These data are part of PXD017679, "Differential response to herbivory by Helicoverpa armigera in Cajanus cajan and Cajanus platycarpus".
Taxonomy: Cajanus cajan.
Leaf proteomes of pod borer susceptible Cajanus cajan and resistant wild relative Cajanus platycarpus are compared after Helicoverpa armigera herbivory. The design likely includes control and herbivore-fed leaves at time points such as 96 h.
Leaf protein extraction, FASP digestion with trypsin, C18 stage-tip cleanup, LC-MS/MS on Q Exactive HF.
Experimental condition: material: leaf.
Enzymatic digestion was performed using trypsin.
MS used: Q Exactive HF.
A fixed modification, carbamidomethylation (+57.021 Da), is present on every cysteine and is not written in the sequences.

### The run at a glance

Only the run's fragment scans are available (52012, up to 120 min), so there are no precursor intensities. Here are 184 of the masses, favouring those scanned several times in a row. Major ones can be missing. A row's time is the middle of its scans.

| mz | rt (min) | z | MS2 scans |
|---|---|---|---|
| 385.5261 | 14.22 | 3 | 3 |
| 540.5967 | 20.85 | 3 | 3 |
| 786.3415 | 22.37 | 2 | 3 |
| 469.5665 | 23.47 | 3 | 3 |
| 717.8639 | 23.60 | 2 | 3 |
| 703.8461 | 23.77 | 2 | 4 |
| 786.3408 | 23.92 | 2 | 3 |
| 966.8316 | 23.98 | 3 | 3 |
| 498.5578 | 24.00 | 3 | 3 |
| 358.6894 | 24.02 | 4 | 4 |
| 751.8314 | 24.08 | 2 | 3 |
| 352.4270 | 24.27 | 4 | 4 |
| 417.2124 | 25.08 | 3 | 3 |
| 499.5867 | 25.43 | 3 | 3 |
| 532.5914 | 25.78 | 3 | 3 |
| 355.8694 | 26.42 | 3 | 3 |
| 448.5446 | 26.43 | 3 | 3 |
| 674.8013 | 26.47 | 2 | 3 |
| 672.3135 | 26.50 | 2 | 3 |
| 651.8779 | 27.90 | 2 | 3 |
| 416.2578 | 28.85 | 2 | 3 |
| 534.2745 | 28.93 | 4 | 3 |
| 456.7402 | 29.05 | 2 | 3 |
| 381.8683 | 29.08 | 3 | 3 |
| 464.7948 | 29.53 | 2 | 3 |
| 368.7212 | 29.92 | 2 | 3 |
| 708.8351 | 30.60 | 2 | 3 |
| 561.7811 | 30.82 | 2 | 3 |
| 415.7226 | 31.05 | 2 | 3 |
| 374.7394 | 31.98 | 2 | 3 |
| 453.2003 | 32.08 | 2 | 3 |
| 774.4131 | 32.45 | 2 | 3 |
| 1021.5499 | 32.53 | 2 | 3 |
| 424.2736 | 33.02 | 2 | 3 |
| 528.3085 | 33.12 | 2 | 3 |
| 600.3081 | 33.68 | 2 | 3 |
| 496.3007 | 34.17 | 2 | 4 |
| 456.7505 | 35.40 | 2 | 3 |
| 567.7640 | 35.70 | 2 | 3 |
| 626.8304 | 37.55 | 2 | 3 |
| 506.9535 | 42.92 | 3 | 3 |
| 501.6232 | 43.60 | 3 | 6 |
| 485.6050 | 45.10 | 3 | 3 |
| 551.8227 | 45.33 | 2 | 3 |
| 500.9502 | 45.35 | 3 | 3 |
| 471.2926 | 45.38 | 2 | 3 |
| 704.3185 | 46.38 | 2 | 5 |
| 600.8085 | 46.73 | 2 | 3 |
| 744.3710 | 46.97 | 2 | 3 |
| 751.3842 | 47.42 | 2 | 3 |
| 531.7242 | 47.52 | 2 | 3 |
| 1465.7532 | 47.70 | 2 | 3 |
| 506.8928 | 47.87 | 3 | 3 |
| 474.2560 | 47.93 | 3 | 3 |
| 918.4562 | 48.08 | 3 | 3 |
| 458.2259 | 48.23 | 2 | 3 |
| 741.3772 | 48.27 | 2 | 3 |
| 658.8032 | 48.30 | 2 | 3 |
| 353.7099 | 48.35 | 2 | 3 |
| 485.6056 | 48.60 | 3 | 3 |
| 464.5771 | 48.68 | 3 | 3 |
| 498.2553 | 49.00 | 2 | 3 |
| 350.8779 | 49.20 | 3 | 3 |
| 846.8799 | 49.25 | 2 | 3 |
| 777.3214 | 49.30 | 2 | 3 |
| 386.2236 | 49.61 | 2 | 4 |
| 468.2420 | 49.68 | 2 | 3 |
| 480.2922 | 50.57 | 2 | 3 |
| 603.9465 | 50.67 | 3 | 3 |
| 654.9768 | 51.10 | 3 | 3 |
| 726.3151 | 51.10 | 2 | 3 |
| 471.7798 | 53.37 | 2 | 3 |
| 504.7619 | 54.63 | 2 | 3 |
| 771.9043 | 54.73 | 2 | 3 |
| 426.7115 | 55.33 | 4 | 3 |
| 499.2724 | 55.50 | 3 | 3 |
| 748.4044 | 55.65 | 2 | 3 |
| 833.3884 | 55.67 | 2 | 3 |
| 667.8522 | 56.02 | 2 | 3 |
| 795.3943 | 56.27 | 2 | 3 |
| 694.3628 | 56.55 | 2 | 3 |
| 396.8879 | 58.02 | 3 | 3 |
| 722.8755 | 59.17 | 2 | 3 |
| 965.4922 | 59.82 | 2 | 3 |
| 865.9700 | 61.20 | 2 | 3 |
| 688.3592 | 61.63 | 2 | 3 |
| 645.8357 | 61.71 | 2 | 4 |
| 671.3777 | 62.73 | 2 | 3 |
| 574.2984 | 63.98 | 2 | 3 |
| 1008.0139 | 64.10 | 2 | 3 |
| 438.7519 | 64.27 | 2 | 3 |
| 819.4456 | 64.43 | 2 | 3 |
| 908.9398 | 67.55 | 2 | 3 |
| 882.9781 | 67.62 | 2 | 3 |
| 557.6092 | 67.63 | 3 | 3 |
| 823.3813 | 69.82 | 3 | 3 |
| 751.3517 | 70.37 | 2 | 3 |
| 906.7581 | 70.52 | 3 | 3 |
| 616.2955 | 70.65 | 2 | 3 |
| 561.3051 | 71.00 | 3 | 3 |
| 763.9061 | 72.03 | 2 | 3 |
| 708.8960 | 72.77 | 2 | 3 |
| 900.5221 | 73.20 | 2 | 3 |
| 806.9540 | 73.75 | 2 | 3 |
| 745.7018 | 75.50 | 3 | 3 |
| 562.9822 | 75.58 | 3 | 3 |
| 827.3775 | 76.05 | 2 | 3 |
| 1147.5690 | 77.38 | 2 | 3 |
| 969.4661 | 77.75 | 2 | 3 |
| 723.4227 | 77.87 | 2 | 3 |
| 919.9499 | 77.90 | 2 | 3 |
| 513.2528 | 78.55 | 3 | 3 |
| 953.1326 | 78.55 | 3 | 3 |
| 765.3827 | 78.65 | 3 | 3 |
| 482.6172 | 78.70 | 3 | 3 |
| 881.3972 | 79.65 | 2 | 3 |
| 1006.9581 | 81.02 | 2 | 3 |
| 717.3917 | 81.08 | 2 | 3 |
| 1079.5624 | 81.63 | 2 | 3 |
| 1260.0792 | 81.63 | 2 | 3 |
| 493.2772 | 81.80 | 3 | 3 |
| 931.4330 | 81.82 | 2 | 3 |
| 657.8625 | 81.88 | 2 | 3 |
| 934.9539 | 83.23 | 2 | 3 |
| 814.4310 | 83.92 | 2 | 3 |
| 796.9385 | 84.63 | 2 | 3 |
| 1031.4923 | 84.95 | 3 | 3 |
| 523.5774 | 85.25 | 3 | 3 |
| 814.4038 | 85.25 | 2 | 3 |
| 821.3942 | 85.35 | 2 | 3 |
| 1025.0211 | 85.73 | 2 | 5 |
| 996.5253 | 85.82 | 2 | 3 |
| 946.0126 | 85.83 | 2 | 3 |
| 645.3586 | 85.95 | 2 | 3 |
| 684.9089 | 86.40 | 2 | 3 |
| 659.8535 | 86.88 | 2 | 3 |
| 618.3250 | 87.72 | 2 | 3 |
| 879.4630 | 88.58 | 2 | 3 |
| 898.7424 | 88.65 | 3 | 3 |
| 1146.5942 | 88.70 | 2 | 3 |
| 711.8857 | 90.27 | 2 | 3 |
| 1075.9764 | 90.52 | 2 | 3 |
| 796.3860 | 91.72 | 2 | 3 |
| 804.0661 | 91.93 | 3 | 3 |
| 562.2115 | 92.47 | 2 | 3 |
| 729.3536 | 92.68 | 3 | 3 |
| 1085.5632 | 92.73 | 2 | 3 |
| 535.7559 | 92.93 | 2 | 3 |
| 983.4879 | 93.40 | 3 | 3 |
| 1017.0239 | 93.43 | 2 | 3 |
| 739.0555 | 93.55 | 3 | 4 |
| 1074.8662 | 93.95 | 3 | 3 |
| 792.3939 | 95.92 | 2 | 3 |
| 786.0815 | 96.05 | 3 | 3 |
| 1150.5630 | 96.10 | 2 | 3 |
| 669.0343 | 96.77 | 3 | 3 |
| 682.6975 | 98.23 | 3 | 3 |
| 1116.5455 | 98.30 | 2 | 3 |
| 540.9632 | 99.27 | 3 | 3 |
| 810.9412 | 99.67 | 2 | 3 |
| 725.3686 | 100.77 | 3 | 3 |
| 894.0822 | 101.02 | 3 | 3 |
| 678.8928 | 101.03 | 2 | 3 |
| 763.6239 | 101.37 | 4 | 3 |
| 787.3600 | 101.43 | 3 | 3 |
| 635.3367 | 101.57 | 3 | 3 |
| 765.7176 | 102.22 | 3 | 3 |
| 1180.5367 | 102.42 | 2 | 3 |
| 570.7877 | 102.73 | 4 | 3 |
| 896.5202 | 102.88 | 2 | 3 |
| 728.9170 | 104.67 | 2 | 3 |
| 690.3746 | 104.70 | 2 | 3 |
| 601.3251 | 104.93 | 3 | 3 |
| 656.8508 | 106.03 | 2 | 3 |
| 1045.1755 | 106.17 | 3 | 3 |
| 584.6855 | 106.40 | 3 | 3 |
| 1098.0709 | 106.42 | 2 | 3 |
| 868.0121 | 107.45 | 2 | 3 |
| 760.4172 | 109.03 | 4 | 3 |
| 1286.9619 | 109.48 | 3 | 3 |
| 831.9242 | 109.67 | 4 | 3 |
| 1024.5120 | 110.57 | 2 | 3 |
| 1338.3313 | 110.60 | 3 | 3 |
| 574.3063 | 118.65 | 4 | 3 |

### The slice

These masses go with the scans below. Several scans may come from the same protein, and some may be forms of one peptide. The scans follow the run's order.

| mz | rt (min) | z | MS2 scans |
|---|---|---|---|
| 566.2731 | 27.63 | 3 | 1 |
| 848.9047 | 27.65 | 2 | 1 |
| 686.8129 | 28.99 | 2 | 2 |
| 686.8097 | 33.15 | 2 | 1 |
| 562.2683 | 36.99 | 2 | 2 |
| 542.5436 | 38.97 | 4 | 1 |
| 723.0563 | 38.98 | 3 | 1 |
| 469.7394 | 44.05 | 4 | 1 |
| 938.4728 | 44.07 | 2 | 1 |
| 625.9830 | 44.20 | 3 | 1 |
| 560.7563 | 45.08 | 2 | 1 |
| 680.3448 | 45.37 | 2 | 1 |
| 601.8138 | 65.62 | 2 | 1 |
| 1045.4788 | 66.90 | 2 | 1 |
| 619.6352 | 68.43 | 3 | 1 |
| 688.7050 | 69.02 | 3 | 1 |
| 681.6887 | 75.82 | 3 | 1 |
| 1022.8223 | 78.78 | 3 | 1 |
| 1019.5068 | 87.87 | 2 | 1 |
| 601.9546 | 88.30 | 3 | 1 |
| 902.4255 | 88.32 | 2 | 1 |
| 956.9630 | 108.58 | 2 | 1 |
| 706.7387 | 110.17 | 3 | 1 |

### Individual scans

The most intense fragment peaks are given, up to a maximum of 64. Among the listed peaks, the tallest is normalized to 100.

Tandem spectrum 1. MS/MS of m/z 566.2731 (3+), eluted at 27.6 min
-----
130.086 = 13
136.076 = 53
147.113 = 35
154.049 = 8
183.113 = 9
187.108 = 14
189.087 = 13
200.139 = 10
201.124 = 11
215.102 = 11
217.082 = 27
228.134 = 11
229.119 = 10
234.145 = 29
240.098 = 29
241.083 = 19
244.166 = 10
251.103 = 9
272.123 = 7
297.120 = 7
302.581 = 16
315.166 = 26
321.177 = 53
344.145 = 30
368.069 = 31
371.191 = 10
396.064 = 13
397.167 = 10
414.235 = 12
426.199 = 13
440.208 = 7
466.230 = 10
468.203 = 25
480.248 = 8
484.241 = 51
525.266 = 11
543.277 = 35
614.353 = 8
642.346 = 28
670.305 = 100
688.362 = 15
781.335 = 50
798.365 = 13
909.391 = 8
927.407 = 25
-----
Labelled peaks:
y1 147.113
y2 234.145
y3 321.177
y4 484.241
y6 670.305
y7 798.365
y8 927.407
b2 200.139
b3 315.166
b4 414.235
b5 543.277
b6 642.346
y1-NH3 130.086
y4-H2O 466.230
y7-NH3 781.335
y8-H2O 909.391
b2-NH3 183.113
b5-H2O 525.266
a6 614.353
int(DV-CO) 187.108
int(VE-CO) 201.124
int(DV) 215.102
int(VQ) 228.134
int(VE) 229.119
int(YS) 251.103
int(DVE) 344.145
Imm-Y 136.076
Ranked matches: {"AKDVEVQEQGEYSSK": "very strong, 99%"}

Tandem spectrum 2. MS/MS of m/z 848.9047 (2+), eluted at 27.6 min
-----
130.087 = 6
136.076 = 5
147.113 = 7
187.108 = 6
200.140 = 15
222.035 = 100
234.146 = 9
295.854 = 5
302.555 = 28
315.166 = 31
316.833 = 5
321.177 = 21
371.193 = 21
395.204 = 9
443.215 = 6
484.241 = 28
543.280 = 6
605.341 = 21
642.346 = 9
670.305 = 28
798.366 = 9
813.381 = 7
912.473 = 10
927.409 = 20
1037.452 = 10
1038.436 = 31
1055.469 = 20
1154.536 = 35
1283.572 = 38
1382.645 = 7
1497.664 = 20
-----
Same neutral mass as scan 1, at another charge and at about the same time. Recurring here: scan 1's b6, y1, y2, y3, y4, y6, y7 and y8.
Labelled peaks:
y1 147.113
y2 234.146
y3 321.177
y4 484.241
y6 670.305
y7 798.366
y8 927.409
y9 1055.469
y10 1154.536
y11 1283.572
y12 1382.645
y13 1497.664
y14²⁺ 813.381
b2 200.140
b3 315.166
b5 543.280
b6 642.346
y1-NH3 130.087
y9-H2O 1037.452
y9-NH3 1038.436
int(DVEV) 443.215
Imm-Y 136.076
Ranked matches: {"AKDVEVQEQGEYSSK": "very strong, 99%"}

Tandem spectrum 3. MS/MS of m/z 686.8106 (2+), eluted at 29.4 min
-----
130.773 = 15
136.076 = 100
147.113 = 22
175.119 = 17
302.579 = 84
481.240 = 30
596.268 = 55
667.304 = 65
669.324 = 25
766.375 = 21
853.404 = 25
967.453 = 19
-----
Labelled peaks:
y1 147.113
y4 481.240
y5 596.268
y6 667.304
y7 766.375
y8 853.404
y9 967.453
Imm-Y 136.076
Ranked matches: {"YGGGANSVADGYNK": "very strong, 99%"}

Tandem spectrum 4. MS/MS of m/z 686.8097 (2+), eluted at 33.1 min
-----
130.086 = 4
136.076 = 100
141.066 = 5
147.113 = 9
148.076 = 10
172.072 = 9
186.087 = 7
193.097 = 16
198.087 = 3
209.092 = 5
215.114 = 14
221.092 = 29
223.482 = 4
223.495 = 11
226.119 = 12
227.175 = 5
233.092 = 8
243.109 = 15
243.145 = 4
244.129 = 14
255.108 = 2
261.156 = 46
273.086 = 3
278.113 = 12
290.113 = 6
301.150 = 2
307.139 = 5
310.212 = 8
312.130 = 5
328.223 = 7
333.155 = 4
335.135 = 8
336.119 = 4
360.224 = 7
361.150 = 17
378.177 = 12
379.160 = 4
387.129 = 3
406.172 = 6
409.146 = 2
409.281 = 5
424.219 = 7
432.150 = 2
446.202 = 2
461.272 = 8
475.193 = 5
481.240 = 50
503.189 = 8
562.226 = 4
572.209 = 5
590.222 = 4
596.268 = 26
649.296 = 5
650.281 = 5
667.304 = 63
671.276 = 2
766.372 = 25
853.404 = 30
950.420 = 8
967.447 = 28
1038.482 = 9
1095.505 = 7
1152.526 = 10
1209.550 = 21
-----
The same precursor as scan 3, but 4 min later. Recurring here: scan 3's y1, y4, y5, y6, y7, y8 and y9.
Labelled peaks:
y1 147.113
y2 261.156
y3 424.219
y4 481.240
y5 596.268
y6 667.304
y7 766.372
y8 853.404
y9 967.447
y10 1038.482
y11 1095.505
y12 1152.526
y13 1209.550
b2 221.092
b3 278.113
b4 335.135
b5 406.172
y1-NH3 130.086
y2-H2O 243.145
y2-NH3 244.129
y6-H2O 649.296
y6-NH3 650.281
y9-NH3 950.420
b6-NH3 503.189
b7-NH3 590.222
a2 193.097
a4 307.139
a5 378.177
int(GGG) 172.072
int(AN) 186.087
int(GAN) 243.109
int(NSV) 301.150
int(DGY) 336.119
Imm-Y 136.076
Ranked matches: {"YGGGANSVADGYNK": "very strong, 99%"}

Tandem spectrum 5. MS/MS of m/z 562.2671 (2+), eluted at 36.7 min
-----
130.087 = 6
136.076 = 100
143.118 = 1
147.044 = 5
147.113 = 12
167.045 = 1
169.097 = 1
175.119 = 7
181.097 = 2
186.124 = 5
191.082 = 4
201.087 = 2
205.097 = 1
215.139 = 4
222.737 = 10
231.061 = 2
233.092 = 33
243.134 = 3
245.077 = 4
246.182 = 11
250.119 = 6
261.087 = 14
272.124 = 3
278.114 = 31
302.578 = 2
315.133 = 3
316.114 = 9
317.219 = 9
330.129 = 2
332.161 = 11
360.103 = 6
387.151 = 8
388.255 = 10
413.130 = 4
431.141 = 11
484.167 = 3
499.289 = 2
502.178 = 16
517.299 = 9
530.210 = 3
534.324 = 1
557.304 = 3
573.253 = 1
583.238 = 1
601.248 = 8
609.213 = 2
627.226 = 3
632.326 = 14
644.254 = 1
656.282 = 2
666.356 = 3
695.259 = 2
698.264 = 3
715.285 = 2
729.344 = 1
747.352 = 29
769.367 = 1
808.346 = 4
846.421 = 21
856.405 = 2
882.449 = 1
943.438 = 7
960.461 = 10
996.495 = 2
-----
Labelled peaks:
y1 147.113
y2 246.182
y3 317.219
y4 388.255
y5 517.299
y6 632.326
y7 747.352
y8 846.421
y9 960.461
b2 278.114
y1-NH3 130.087
y5-H2O 499.289
y7-H2O 729.344
y9-NH3 943.438
b2-NH3 261.087
a2 250.119
int(EA) 201.087
int(DD) 231.061
int(DE) 245.077
int(EAA) 272.124
int(DEA) 316.114
int(VDD) 330.129
int(DDE) 360.103
int(DEAA) 387.151
int(DDEA) 431.141
Imm-Y 136.076
Ranked matches: {"YNVDDEAAVK": "very strong, 99%"}

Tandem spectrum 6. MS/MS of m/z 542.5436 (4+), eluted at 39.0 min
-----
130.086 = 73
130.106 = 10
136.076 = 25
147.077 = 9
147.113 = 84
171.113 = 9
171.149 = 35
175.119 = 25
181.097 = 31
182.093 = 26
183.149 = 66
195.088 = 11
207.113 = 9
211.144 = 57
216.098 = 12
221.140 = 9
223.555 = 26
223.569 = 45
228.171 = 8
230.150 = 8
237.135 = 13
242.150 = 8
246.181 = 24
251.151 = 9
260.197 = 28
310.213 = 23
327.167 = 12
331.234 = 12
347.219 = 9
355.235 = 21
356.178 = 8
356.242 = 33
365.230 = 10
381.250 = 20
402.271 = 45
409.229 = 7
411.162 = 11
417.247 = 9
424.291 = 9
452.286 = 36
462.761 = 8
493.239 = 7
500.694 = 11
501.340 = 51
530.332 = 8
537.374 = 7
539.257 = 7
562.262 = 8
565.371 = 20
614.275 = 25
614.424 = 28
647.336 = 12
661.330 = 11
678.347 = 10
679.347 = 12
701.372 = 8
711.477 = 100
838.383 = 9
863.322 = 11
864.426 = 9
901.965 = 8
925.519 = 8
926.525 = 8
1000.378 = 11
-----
Labelled peaks:
y1 147.113
y2 260.197
y3 331.234
y4 402.271
y5 501.340
y6 614.424
y7 711.477
y7²⁺ 356.242
y13²⁺ 701.372
y17²⁺ 901.965
y18³⁺ 647.336
b2 228.171
b3 365.230
b11²⁺ 614.275
y1-NH3 130.086
b2-NH3 211.144
b3-H2O 347.219
int(VA) 171.113
int(HG) 195.088
int(TK) 230.150
int(VH) 237.135
int(VAA) 242.150
int(PLV) 310.213
int(LVAA) 355.235
int(PLVA) 381.250
int(HGTD) 411.162
int(PLVAA) 452.286
int(PLVAAL) 565.371
Ranked matches: {"KVHGTDKGCEDTKPLVAALK": "very strong, 99%"}

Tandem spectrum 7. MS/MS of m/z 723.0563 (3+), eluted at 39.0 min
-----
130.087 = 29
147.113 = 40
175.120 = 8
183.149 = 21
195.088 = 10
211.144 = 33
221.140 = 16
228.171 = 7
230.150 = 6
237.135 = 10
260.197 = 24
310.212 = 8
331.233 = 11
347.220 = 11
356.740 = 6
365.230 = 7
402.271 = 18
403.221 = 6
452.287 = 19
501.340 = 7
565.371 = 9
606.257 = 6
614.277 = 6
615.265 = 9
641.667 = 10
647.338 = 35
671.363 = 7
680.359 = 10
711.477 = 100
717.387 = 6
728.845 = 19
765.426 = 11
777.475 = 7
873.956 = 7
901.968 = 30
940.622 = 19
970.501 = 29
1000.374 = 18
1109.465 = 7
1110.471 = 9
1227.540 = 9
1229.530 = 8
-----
Same neutral mass as scan 6, in a different charge state and at about the same time. Shared peaks include scan 6's y1, y2, y3, y4, y5, y7, y17²⁺ and y18³⁺.
Labelled peaks:
y1 147.113
y2 260.197
y3 331.233
y4 402.271
y5 501.340
y7 711.477
y9 940.622
y14²⁺ 765.426
y17²⁺ 901.968
y18²⁺ 970.501
y18³⁺ 647.338
y19³⁺ 680.359
b2 228.171
b3 365.230
b11 1227.540
b11²⁺ 614.277
b13²⁺ 728.845
y1-NH3 130.087
b2-NH3 211.144
b3-H2O 347.220
b8-H2O²⁺ 403.221
prec-NH3³⁺ 717.387
int(HG) 195.088
int(TK) 230.150
int(VH) 237.135
int(PLV) 310.212
int(PLVAA) 452.287
int(PLVAAL) 565.371
Ranked matches: {"KVHGTDKGCEDTKPLVAALK": "very strong, 99%"}

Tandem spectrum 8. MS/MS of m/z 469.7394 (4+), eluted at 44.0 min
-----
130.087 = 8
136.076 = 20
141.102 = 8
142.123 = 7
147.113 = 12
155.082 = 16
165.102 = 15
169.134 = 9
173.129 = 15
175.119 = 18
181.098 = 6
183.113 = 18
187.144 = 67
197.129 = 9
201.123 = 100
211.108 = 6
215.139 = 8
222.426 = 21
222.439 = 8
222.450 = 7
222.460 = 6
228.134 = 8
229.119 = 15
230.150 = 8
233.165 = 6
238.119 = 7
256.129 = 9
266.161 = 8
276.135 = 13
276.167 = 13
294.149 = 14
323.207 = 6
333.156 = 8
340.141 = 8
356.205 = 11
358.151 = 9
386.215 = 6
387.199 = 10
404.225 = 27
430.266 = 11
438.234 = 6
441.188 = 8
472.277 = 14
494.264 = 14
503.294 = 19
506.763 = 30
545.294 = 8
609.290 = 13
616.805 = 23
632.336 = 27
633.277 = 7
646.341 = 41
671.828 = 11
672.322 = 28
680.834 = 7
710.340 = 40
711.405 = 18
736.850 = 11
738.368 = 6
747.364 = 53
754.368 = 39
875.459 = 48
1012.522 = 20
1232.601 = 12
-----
Labelled peaks:
y1 175.119
y2 276.167
y3 404.225
y4 503.294
y5 632.336
y6 747.364
y7 875.459
y7²⁺ 438.234
y8 1012.522
y8²⁺ 506.763
y10 1232.601
y10²⁺ 616.805
y11²⁺ 680.834
y12²⁺ 754.368
b2 155.082
b3 256.129
y3-H2O 386.215
y3-NH3 387.199
y11-H2O²⁺ 671.828
y11-NH3²⁺ 672.322
b3-H2O 238.119
a3 228.134
int(TI-CO) 187.144
int(TI-H2O) 197.129
int(EV-CO) 201.123
int(EV-H2O) 211.108
int(TI) 215.139
int(EV) 229.119
int(HK) 266.161
int(FQ) 276.135
int(FQG) 333.156
int(GYH) 358.151
Imm-Y 136.076
Ranked matches: {"GPTIFQGYHKDEVQTR": "very strong, 99%"}

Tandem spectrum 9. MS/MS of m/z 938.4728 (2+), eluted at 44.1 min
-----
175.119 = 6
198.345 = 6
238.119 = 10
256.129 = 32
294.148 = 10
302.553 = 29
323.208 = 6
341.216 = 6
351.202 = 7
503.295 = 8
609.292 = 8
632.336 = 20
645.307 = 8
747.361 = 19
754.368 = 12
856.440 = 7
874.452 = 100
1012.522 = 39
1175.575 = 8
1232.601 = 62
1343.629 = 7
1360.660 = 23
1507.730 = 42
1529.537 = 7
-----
The same neutral mass as scan 8, in a different charge state and at about the same time. Shared peaks include that scan's b3, y1, y4, y5, y6, y8, y10 and y12²⁺.
Labelled peaks:
y1 175.119
y4 503.295
y5 632.336
y6 747.361
y8 1012.522
y9 1175.575
y10 1232.601
y11 1360.660
y12 1507.730
y12²⁺ 754.368
b3 256.129
y11-NH3 1343.629
b3-H2O 238.119
b4-H2O 351.202
Ranked matches: {"GPTIFQGYHKDEVQTR": "very strong, 99%"}

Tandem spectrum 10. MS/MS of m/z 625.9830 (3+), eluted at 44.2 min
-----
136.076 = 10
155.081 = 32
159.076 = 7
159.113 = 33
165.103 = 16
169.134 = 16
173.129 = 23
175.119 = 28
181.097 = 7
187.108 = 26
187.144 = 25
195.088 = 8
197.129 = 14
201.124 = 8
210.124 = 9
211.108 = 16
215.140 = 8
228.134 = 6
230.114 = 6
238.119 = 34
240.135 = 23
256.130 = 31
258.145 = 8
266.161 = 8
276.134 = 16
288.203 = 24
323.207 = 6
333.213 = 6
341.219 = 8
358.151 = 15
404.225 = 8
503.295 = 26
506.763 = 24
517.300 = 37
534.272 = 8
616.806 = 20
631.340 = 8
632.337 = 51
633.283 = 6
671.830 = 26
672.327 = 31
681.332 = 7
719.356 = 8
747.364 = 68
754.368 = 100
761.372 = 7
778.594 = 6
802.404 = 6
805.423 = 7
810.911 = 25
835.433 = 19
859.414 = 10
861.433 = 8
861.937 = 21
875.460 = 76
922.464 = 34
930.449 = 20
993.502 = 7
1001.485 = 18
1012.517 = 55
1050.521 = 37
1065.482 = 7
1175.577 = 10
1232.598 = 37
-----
The same neutral mass as scan 8, in a different charge state and at about the same time. Shared peaks include that scan's y5, y6, y7, y8, y8²⁺, y10, y10²⁺ and y12²⁺.
Labelled peaks:
y1 175.119
y3 404.225
y4 503.295
y5 632.337
y6 747.364
y7 875.460
y8 1012.517
y8²⁺ 506.763
y9 1175.577
y10 1232.598
y10²⁺ 616.806
y12²⁺ 754.368
y13²⁺ 810.911
y14²⁺ 861.433
b2 155.081
b3 256.130
b9 1001.485
y11-H2O²⁺ 671.830
y11-NH3²⁺ 672.327
y13-NH3²⁺ 802.404
b3-H2O 238.119
a3 228.134
int(TI-CO) 187.144
int(TI-H2O) 197.129
int(TI) 215.140
int(QT) 230.114
int(HK) 266.161
int(FQ) 276.134
int(GYH) 358.151
Imm-Y 136.076
Ranked matches: {"GPTIFQGYHKDEVQTR": "very strong, 99%"}

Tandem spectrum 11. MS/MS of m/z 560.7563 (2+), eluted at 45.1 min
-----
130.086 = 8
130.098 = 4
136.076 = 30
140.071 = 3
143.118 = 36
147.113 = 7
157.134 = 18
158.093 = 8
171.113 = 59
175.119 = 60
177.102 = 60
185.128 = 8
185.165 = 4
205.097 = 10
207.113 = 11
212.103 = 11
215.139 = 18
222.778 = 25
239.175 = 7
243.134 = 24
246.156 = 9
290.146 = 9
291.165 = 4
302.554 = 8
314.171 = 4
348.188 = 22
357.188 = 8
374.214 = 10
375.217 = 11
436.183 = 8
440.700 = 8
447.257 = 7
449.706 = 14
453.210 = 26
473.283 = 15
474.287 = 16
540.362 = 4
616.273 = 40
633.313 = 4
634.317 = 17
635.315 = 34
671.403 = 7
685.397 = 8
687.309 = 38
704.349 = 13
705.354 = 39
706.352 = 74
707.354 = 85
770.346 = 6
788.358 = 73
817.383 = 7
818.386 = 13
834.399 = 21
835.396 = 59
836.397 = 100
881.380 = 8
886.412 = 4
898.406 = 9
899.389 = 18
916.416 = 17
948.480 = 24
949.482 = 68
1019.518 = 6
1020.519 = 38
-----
Labelled peaks:
y1 175.119
y2 290.146
y3 453.210
y4 616.273
y5 687.309
y6 788.358
y7 916.416
b2 205.097
y1-NH3 158.093
y3-NH3 436.183
y6-H2O 770.346
y7-H2O 898.406
y7-NH3 899.389
y7-H2O²⁺ 449.706
a2 177.102
Imm-Y 136.076
Ranked matches: {"GFQTAYYDR": "very strong, 99%"}

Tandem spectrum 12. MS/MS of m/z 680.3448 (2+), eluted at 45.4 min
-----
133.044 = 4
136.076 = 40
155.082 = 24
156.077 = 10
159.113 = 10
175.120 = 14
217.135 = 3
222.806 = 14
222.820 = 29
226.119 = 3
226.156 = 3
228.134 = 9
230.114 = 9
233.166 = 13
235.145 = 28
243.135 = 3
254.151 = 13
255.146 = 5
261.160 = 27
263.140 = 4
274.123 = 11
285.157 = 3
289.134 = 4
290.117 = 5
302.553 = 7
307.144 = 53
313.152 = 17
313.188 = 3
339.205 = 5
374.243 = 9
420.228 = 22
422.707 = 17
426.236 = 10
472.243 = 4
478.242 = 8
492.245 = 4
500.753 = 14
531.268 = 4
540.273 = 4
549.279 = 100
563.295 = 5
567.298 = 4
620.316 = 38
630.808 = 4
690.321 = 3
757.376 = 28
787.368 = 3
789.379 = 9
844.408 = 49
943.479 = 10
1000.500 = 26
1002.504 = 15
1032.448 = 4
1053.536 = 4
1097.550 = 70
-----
Labelled peaks:
y1 175.120
y4 563.295
y5 620.316
y6 757.376
y7 844.408
y7²⁺ 422.707
y8 943.479
y8²⁺ 472.243
y9 1000.500
y9²⁺ 500.753
y10 1097.550
y10²⁺ 549.279
y11²⁺ 630.808
b2 263.140
b9²⁺ 492.245
y10-H2O²⁺ 540.273
a2 235.145
int(PG) 155.082
int(PGV) 254.151
int(PGVSH) 478.242
Imm-Y 136.076
Ranked matches: {"VYPGVSHGWTTR": "very strong, 99%"}

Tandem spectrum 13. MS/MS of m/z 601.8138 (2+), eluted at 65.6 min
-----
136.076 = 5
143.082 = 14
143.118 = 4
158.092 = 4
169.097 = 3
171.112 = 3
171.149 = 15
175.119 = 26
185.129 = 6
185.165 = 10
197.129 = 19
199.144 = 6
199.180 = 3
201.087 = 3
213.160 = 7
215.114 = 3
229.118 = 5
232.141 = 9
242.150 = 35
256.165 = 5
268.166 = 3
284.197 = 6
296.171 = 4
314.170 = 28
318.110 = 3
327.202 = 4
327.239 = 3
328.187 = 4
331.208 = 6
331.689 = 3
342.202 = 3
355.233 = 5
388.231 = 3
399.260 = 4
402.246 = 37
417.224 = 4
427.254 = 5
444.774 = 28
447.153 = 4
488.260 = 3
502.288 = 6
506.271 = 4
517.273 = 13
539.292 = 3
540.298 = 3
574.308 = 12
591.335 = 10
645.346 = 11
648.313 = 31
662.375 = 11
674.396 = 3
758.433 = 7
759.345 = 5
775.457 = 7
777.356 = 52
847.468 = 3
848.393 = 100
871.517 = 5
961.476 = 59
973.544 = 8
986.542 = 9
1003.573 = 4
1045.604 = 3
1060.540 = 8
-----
Labelled peaks:
y1 175.119
y2 232.141
y3 331.208
y4 402.246
y5 517.273
y6 648.313
y7 777.356
y8 848.393
y9 961.476
y10 1060.540
b2 143.082
b3 242.150
b4 355.233
y1-NH3 158.092
y2-NH3 215.114
y7-H2O 759.345
a4 327.239
int(AV-CO) 143.118
int(AV) 171.112
int(LA) 185.129
int(VL-CO) 185.165
int(AE) 201.087
int(VL) 213.160
int(AVL) 284.197
int(MDA) 318.110
int(AEMD) 447.153
Ranked matches: {"AAVLAEMDAVGR": "very strong, 99%"}
Likely interfering peptide: VVDLLAPYRR/2 at m/z 601.36, with b2 199.144, b3 314.170, b4 427.254, y4 591.335, y5 662.375, y6 775.457, y8 1003.573

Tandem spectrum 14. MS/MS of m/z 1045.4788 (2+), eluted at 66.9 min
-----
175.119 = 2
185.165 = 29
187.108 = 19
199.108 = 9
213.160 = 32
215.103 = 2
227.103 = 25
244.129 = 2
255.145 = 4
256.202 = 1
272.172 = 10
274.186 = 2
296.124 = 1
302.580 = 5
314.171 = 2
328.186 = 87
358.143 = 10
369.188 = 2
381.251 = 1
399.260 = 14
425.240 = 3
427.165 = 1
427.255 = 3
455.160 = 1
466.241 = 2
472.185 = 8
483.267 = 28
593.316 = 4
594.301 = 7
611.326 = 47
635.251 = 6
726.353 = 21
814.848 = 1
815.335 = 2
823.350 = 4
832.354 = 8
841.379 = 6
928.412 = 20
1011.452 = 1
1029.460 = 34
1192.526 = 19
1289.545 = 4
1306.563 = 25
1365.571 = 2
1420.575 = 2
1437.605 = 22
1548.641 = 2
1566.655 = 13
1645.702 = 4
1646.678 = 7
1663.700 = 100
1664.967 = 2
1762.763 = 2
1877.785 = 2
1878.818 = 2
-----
Labelled peaks:
y1 175.119
y2 272.172
y4 483.267
y5 611.326
y6 726.353
y7 841.379
y8 928.412
y9 1029.460
y10 1192.526
y11 1306.563
y12 1437.605
y13 1566.655
y14 1663.700
y14²⁺ 832.354
y15 1762.763
y16 1877.785
b2 213.160
b3 328.186
b4 427.255
y2-NH3 255.145
y3-NH3 369.188
y4-NH3 466.241
y5-NH3 594.301
y9-H2O 1011.452
y11-NH3 1289.545
y12-NH3 1420.575
y13-H2O 1548.641
y14-H2O 1645.702
y14-NH3 1646.678
y14-H2O²⁺ 823.350
a2 185.165
a4 399.260
int(VD-CO) 187.108
int(PE-CO) 199.108
int(VD) 215.103
int(PE) 227.103
int(VDV) 314.171
int(PEM) 358.143
int(PEMN) 472.185
int(PEMNY) 635.251
Ranked matches: {"LVDVPEMNYTSDDQPNPR": "very strong, 99%"}

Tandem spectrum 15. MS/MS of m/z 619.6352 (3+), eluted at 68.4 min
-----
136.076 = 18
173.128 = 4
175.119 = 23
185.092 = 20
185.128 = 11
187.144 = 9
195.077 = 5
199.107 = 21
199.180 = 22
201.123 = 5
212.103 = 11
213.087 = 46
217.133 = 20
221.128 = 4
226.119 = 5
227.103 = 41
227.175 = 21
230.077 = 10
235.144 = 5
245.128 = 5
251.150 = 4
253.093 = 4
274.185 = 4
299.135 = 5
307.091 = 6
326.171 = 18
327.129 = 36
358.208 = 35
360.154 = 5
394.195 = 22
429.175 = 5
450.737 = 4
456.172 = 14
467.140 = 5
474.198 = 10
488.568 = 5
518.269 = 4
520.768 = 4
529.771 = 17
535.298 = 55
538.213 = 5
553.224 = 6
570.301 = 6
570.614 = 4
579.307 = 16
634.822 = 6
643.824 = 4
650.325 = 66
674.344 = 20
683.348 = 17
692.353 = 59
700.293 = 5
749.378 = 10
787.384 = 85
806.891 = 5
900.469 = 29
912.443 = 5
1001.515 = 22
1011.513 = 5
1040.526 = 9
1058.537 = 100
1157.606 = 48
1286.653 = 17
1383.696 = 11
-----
Labelled peaks:
y1 175.119
y2 274.185
y4 535.298
y5 650.325
y6 787.384
y6²⁺ 394.195
y7 900.469
y7²⁺ 450.737
y8 1001.515
y9 1058.537
y9²⁺ 529.771
y10 1157.606
y10²⁺ 579.307
y11 1286.653
y11²⁺ 643.824
y12 1383.696
y12²⁺ 692.353
y13²⁺ 749.378
y14²⁺ 806.891
y15³⁺ 570.614
b2 245.128
b3 360.154
b4 474.198
b6 700.293
y4-NH3 518.269
y9-H2O 1040.526
y9-H2O²⁺ 520.768
y10-H2O²⁺ 570.301
y11-H2O²⁺ 634.822
y12-H2O²⁺ 683.348
a2 217.133
int(PD-CO) 185.092
int(PE-CO) 199.107
int(NP) 212.103
int(PD) 213.087
int(PE) 227.103
int(DN) 230.077
int(LH) 251.150
int(HD) 253.093
int(PEV) 326.171
int(PDN) 327.129
int(DNPE) 456.172
int(PDNPE) 553.224
Ranked matches: {"FPDNPEVGTLHDNFVR": "very strong, 99%"}

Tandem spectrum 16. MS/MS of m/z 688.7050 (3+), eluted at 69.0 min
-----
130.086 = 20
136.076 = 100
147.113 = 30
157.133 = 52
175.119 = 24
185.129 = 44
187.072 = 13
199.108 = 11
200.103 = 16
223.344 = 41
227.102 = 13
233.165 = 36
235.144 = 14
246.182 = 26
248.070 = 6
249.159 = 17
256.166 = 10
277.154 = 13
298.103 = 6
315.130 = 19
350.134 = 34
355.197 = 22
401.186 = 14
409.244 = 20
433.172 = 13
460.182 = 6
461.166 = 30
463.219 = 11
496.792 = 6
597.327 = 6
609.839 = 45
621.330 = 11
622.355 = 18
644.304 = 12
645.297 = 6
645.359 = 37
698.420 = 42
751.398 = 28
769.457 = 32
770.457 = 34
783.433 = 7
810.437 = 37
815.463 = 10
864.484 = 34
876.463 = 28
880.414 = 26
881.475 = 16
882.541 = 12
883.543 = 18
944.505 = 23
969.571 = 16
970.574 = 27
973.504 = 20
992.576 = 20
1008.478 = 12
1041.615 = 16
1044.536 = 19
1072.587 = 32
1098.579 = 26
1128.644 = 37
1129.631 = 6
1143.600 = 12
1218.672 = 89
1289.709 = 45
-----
Labelled peaks:
y1 147.113
y2 246.182
y3 409.244
y5 622.355
y6 751.398
y7 864.484
y8 992.576
y8²⁺ 496.792
y10 1218.672
y10²⁺ 609.839
y11 1289.709
y11²⁺ 645.359
y13²⁺ 783.433
y15²⁺ 876.463
b2 185.129
y1-NH3 130.086
b6-H2O 644.304
a2 157.133
int(GE) 187.072
int(PE-CO) 199.108
int(AQ) 200.103
int(PE) 227.102
int(YI-CO) 249.159
int(YI) 277.154
int(QGE) 315.130
int(GEY) 350.134
int(PEK) 355.197
int(GEYI) 463.219
int(PEKIE) 597.327
Imm-Y 136.076
Ranked matches: {"LAQGEYIAPEKIENVYVK": "very strong, 99%"}

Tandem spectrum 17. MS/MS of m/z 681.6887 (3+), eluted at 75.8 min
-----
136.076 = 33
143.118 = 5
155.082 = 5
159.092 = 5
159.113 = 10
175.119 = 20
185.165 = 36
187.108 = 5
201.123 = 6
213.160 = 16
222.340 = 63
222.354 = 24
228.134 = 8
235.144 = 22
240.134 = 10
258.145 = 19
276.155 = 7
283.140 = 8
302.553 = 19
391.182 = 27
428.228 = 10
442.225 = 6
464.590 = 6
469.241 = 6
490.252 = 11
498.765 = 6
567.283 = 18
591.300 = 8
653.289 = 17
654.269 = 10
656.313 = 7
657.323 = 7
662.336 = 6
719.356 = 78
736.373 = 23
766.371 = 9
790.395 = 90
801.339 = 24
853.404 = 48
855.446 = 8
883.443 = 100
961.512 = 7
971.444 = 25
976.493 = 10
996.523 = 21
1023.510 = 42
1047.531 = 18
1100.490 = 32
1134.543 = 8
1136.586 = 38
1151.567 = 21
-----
Labelled peaks:
y2 276.155
y3 391.182
y4 490.252
y5 591.300
y6 662.336
y7 719.356
y8 790.395
y10 976.493
y11 1047.531
b3 228.134
b8 736.373
b9 883.443
b9²⁺ 442.225
b10 996.523
b10²⁺ 498.765
y2-H2O 258.145
b12-H2O 1136.586
a9 855.446
int(SV-CO) 159.113
int(VL-CO) 185.165
int(SV) 187.108
int(LS) 201.123
int(VL) 213.160
Ranked matches: {"GAVLSHGNFIASVAGATVDEK": "very strong, 99%"}

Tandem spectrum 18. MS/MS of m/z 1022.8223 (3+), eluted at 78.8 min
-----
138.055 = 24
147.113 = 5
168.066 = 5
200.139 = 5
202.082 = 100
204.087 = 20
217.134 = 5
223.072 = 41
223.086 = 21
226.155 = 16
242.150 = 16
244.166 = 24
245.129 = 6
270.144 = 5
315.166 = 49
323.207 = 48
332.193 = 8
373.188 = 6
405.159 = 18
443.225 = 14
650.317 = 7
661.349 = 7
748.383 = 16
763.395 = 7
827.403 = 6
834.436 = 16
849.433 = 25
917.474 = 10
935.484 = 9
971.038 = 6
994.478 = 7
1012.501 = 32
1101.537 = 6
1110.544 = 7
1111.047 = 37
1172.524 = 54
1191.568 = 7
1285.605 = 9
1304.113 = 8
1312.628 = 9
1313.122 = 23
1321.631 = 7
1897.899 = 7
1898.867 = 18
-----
Labelled peaks:
y1 147.113
y2 244.166
y7 661.349
y8 748.383
y9 849.433
y10 1012.501
y11 1172.524
y12 1285.605
y18 1897.899
y21²⁺ 1110.544
y24²⁺ 1312.628
b2 202.082
b3 315.166
b4 443.225
y2-H2O 226.155
y10-H2O 994.478
y21-H2O²⁺ 1101.537
y24-NH3²⁺ 1304.113
int(PF-CO) 217.134
int(LQ) 242.150
int(PF) 245.129
int(PPK) 323.207
int(QPF) 373.188
int(PFC) 405.159
int(PPKPDD) 650.317
y24²⁺ M+1 1313.122
Ranked matches: {"SNLQPFCPPKPDDIATICYTSGTTGTPK": "strong, 90%"}

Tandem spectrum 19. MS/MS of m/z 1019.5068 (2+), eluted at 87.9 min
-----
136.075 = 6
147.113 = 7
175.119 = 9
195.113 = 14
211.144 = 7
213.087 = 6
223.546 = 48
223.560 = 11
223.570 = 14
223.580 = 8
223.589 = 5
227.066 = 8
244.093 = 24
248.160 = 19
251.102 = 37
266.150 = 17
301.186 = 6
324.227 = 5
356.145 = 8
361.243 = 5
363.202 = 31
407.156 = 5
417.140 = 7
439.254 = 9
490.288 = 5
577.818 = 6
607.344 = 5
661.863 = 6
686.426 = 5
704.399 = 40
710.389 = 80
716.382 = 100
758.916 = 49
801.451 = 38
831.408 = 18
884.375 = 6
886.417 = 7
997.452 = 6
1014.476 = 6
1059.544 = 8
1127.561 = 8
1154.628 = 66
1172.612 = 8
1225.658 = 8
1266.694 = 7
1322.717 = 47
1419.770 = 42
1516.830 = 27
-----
Labelled peaks:
y1 147.113
y2 248.160
y3 361.243
y4 490.288
y6 716.382
y7 831.408
y10 1154.628
y10²⁺ 577.818
y11 1225.658
y12 1322.717
y12²⁺ 661.863
y13 1419.770
y13²⁺ 710.389
y14 1516.830
y14²⁺ 758.916
b3 407.156
b8 884.375
a2 251.102
int(PP) 195.113
int(PL) 211.144
int(DP) 213.087
int(QD) 244.093
int(PPA) 266.150
int(PLI) 324.227
int(PEE) 356.145
int(PPPA) 363.202
int(PLID) 439.254
int(PAPLID) 607.344
Imm-Y 136.075
Ranked matches: {"DYQDPPPAPLIDPEELTK": "strong, 95%"}

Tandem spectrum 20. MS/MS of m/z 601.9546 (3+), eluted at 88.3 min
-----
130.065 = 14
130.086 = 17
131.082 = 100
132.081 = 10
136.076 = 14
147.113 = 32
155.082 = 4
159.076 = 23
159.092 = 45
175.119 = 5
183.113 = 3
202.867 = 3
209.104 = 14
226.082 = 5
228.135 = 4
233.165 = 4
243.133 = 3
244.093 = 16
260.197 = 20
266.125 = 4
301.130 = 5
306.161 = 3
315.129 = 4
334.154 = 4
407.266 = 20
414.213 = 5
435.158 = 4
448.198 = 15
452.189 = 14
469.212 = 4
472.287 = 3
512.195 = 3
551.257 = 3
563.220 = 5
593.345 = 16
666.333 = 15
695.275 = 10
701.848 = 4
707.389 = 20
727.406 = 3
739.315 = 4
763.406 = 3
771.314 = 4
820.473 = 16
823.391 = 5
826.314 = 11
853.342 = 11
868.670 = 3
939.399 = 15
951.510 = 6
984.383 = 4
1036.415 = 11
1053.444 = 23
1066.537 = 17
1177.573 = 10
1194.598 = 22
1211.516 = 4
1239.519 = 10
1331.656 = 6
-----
Labelled peaks:
y1 147.113
y2 260.197
y3 407.266
y4 593.345
y5 707.389
y6 820.473
y7 951.510
y8 1066.537
y9 1194.598
y10 1331.656
y10²⁺ 666.333
y11²⁺ 701.848
y13²⁺ 823.391
b2 159.076
b8 853.342
b9 984.383
b11 1211.516
y1-NH3 130.086
y9-NH3 1177.573
a2 131.082
int(AH) 209.104
int(NE-H2O) 226.082
int(LN) 228.135
int(NE) 244.093
int(HQ) 266.125
int(NW) 301.130
int(WF-CO) 306.161
int(ANE) 315.129
int(WF) 334.154
int(LNW) 414.213
int(NWF) 448.198
int(NEAH) 452.189
int(HQDM) 512.195
Imm-W 159.092
Ranked matches: {"SANEAHQDMLNWFIK": "very strong, 99%"}

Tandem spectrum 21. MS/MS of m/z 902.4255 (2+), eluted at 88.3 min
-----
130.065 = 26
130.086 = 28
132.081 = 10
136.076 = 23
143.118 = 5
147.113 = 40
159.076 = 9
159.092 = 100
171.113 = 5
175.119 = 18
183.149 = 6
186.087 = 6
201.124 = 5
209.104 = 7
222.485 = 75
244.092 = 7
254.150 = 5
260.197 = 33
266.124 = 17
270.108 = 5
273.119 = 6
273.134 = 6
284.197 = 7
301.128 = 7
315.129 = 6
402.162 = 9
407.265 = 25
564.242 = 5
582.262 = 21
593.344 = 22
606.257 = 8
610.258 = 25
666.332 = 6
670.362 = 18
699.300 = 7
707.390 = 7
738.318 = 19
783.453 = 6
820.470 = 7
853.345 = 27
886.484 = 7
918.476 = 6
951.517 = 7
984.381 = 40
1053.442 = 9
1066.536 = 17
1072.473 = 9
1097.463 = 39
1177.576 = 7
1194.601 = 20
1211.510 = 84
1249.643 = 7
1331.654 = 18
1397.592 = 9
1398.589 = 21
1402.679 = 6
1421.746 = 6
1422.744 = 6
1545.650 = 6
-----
The same neutral mass as scan 20, in a different charge state and at about the same time. Shared peaks include that scan's y4, y5, y6, y7, y8, y9, y10 and y10²⁺.
Labelled peaks:
y1 147.113
y2 260.197
y3 407.265
y4 593.344
y5 707.390
y6 820.470
y7 951.517
y8 1066.536
y9 1194.601
y10 1331.654
y10²⁺ 666.332
y11 1402.679
b2 159.076
b3 273.119
b4 402.162
b6 610.258
b7 738.318
b8 853.345
b9 984.381
b10 1097.463
b11 1211.510
b11²⁺ 606.257
b12 1397.592
b12²⁺ 699.300
y1-NH3 130.086
y9-NH3 1177.576
a6 582.262
int(AN) 186.087
int(AH) 209.104
int(NE) 244.092
int(HQ) 266.124
int(NW-CO) 273.134
int(NW) 301.128
int(ANE) 315.129
Imm-W 159.092
Ranked matches: {"SANEAHQDMLNWFIK": "very strong, 99%"}

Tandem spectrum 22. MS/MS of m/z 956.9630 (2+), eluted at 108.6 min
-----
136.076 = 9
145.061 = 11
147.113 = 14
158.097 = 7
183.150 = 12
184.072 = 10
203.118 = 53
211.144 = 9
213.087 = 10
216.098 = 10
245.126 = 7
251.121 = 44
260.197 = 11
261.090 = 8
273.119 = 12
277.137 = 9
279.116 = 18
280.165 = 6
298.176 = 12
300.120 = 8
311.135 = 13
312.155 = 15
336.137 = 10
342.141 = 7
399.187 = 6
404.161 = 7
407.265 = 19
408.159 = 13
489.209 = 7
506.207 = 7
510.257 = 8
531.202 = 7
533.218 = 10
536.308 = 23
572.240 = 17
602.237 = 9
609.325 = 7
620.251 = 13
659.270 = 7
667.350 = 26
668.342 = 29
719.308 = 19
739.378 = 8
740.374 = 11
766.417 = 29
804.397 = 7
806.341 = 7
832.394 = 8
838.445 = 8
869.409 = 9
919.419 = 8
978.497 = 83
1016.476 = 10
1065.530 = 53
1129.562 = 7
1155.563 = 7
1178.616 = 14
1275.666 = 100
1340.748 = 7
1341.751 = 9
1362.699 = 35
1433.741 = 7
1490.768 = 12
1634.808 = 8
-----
Labelled peaks:
y1 147.113
y2 260.197
y3 407.265
y4 536.308
y5 667.350
y6 766.417
y8 978.497
y9 1065.530
y10 1178.616
y11 1275.666
y12 1362.699
y13 1433.741
y14 1490.768
y16 1634.808
b2 279.116
b3 336.137
b6-H2O 533.218
b7-H2O 620.251
a2 251.121
int(GS) 145.061
int(PL-CO) 183.150
int(PL) 211.144
int(PD) 213.087
int(SGA) 216.098
int(ME) 261.090
int(GSGA) 273.119
int(SPL-H2O) 280.165
int(SPL) 298.176
int(SPD) 300.120
int(PDV) 312.155
int(SPDV) 399.187
int(MEF) 408.159
int(PLSPD) 510.257
int(PDVME) 572.240
int(PLSPDV) 609.325
int(PDVMEF) 719.308
Ranked matches: {"FMGSGASPLSPDVMEFLK": "very strong, 99%"}

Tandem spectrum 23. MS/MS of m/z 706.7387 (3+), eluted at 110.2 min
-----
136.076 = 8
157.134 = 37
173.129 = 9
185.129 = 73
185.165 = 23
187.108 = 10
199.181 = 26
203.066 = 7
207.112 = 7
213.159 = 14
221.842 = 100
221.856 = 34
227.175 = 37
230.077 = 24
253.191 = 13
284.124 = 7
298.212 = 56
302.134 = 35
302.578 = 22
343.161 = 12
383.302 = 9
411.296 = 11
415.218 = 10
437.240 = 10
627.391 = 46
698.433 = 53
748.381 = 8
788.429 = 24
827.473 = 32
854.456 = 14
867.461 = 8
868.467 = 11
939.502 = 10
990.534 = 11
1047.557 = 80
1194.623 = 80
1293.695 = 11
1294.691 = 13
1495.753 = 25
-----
Labelled peaks:
y5 627.391
y6 698.433
y7 827.473
y8 990.534
y9 1047.557
y10 1194.623
y11 1293.695
y13 1495.753
y13²⁺ 748.381
y15²⁺ 854.456
b2 185.129
b3 298.212
b4 411.296
a2 157.134
a4 383.302
int(LV-CO) 185.165
int(VS) 187.108
int(LI-CO) 199.181
int(SD) 203.066
int(LV) 213.159
int(LI) 227.175
int(VSD-H2O) 284.124
int(VSD) 302.134
int(LVSD) 415.218
Imm-Y 136.076
y11 M+1 1294.691
Ranked matches: {"LALILVSDVFGYEAPNLRK": "very strong, 99%"}

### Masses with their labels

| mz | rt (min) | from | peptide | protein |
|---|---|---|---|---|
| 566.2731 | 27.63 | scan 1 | AKDVEVQEQGEYSSK | Aquaporin PIP2-7 (A0A151TNA2) |
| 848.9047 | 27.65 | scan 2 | AKDVEVQEQGEYSSK | Aquaporin PIP2-7 (A0A151TNA2) |
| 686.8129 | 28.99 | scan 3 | YGGGANSVADGYNK | Aquaporin PIP2-7 (A0A151TNA2) |
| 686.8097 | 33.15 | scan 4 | YGGGANSVADGYNK | Aquaporin PIP2-7 (A0A151TNA2) |
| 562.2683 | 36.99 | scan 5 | YNVDDEAAVK | Endo-1,3,1,4-beta-D-glucanase (A0A151U0L2) |
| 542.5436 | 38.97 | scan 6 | KVHGTDKGCEDTKPLVAALK | Endo-1,3,1,4-beta-D-glucanase (A0A151U0L2) |
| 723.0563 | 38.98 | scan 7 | KVHGTDKGCEDTKPLVAALK | Endo-1,3,1,4-beta-D-glucanase (A0A151U0L2) |
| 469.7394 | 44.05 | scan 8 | GPTIFQGYHKDEVQTR | Long-chain-fatty-acid--CoA ligase (A0A151U6Y4) |
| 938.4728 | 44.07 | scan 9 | GPTIFQGYHKDEVQTR | Long-chain-fatty-acid--CoA ligase (A0A151U6Y4) |
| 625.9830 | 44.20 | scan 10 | GPTIFQGYHKDEVQTR | Long-chain-fatty-acid--CoA ligase (A0A151U6Y4) |
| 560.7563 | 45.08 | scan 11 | GFQTAYYDR | Aquaporin PIP2-7 (A0A151TNA2) |
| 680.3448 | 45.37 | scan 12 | VYPGVSHGWTTR | Endo-1,3,1,4-beta-D-glucanase (A0A151U0L2) |
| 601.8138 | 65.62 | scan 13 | AAVLAEMDAVGR | Long-chain-fatty-acid--CoA ligase (A0A151U6Y4) |
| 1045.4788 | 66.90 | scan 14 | LVDVPEMNYTSDDQPNPR | Long-chain-fatty-acid--CoA ligase (A0A151U6Y4) |
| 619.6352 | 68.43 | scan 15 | FPDNPEVGTLHDNFVR | Long-chain-fatty-acid--CoA ligase (A0A151U6Y4) |
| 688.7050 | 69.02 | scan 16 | LAQGEYIAPEKIENVYVK | Long-chain-fatty-acid--CoA ligase (A0A151U6Y4) |
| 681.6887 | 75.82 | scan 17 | GAVLSHGNFIASVAGATVDEK | Long-chain-fatty-acid--CoA ligase (A0A151U6Y4) |
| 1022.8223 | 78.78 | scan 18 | SNLQPFCPPKPDDIATICYTSGTTGTPK | Long-chain-fatty-acid--CoA ligase (A0A151U6Y4) |
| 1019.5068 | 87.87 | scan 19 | DYQDPPPAPLIDPEELTK | Aquaporin PIP2-7 (A0A151TNA2) |
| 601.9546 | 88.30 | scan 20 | SANEAHQDMLNWFIK | Endo-1,3,1,4-beta-D-glucanase (A0A151U0L2) |
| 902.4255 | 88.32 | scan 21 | SANEAHQDMLNWFIK | Endo-1,3,1,4-beta-D-glucanase (A0A151U0L2) |
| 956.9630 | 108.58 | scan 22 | FMGSGASPLSPDVMEFLK | Long-chain-fatty-acid--CoA ligase (A0A151U6Y4) |
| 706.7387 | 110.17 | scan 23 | LALILVSDVFGYEAPNLRK | Endo-1,3,1,4-beta-D-glucanase (A0A151U0L2) |

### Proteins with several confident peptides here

- Scans 1, 2, 3, 4, 11 and 19: 4 peptides of Aquaporin PIP2-7 (KK1_022159, A0A151TNA2). These scans cover residues 2-34 and 145-167 of its 285 residues.
- Scans 5, 6, 7, 12, 20, 21 and 23: 5 peptides of Endo-1,3,1,4-beta-D-glucanase (KK1_005418, A0A151U0L2). These scans cover residues 41-59, 96-115 and 201-237 of its 240 residues.
- Scans 8, 9, 10, 13, 14, 15, 16, 17, 18 and 22: 8 peptides of Long-chain-fatty-acid--CoA ligase (KK1_007740, A0A151U6Y4). These scans cover residues 77-92, 250-298, 420-437, 481-498, 505-520, 555-572 and 626-637 of its 674 residues.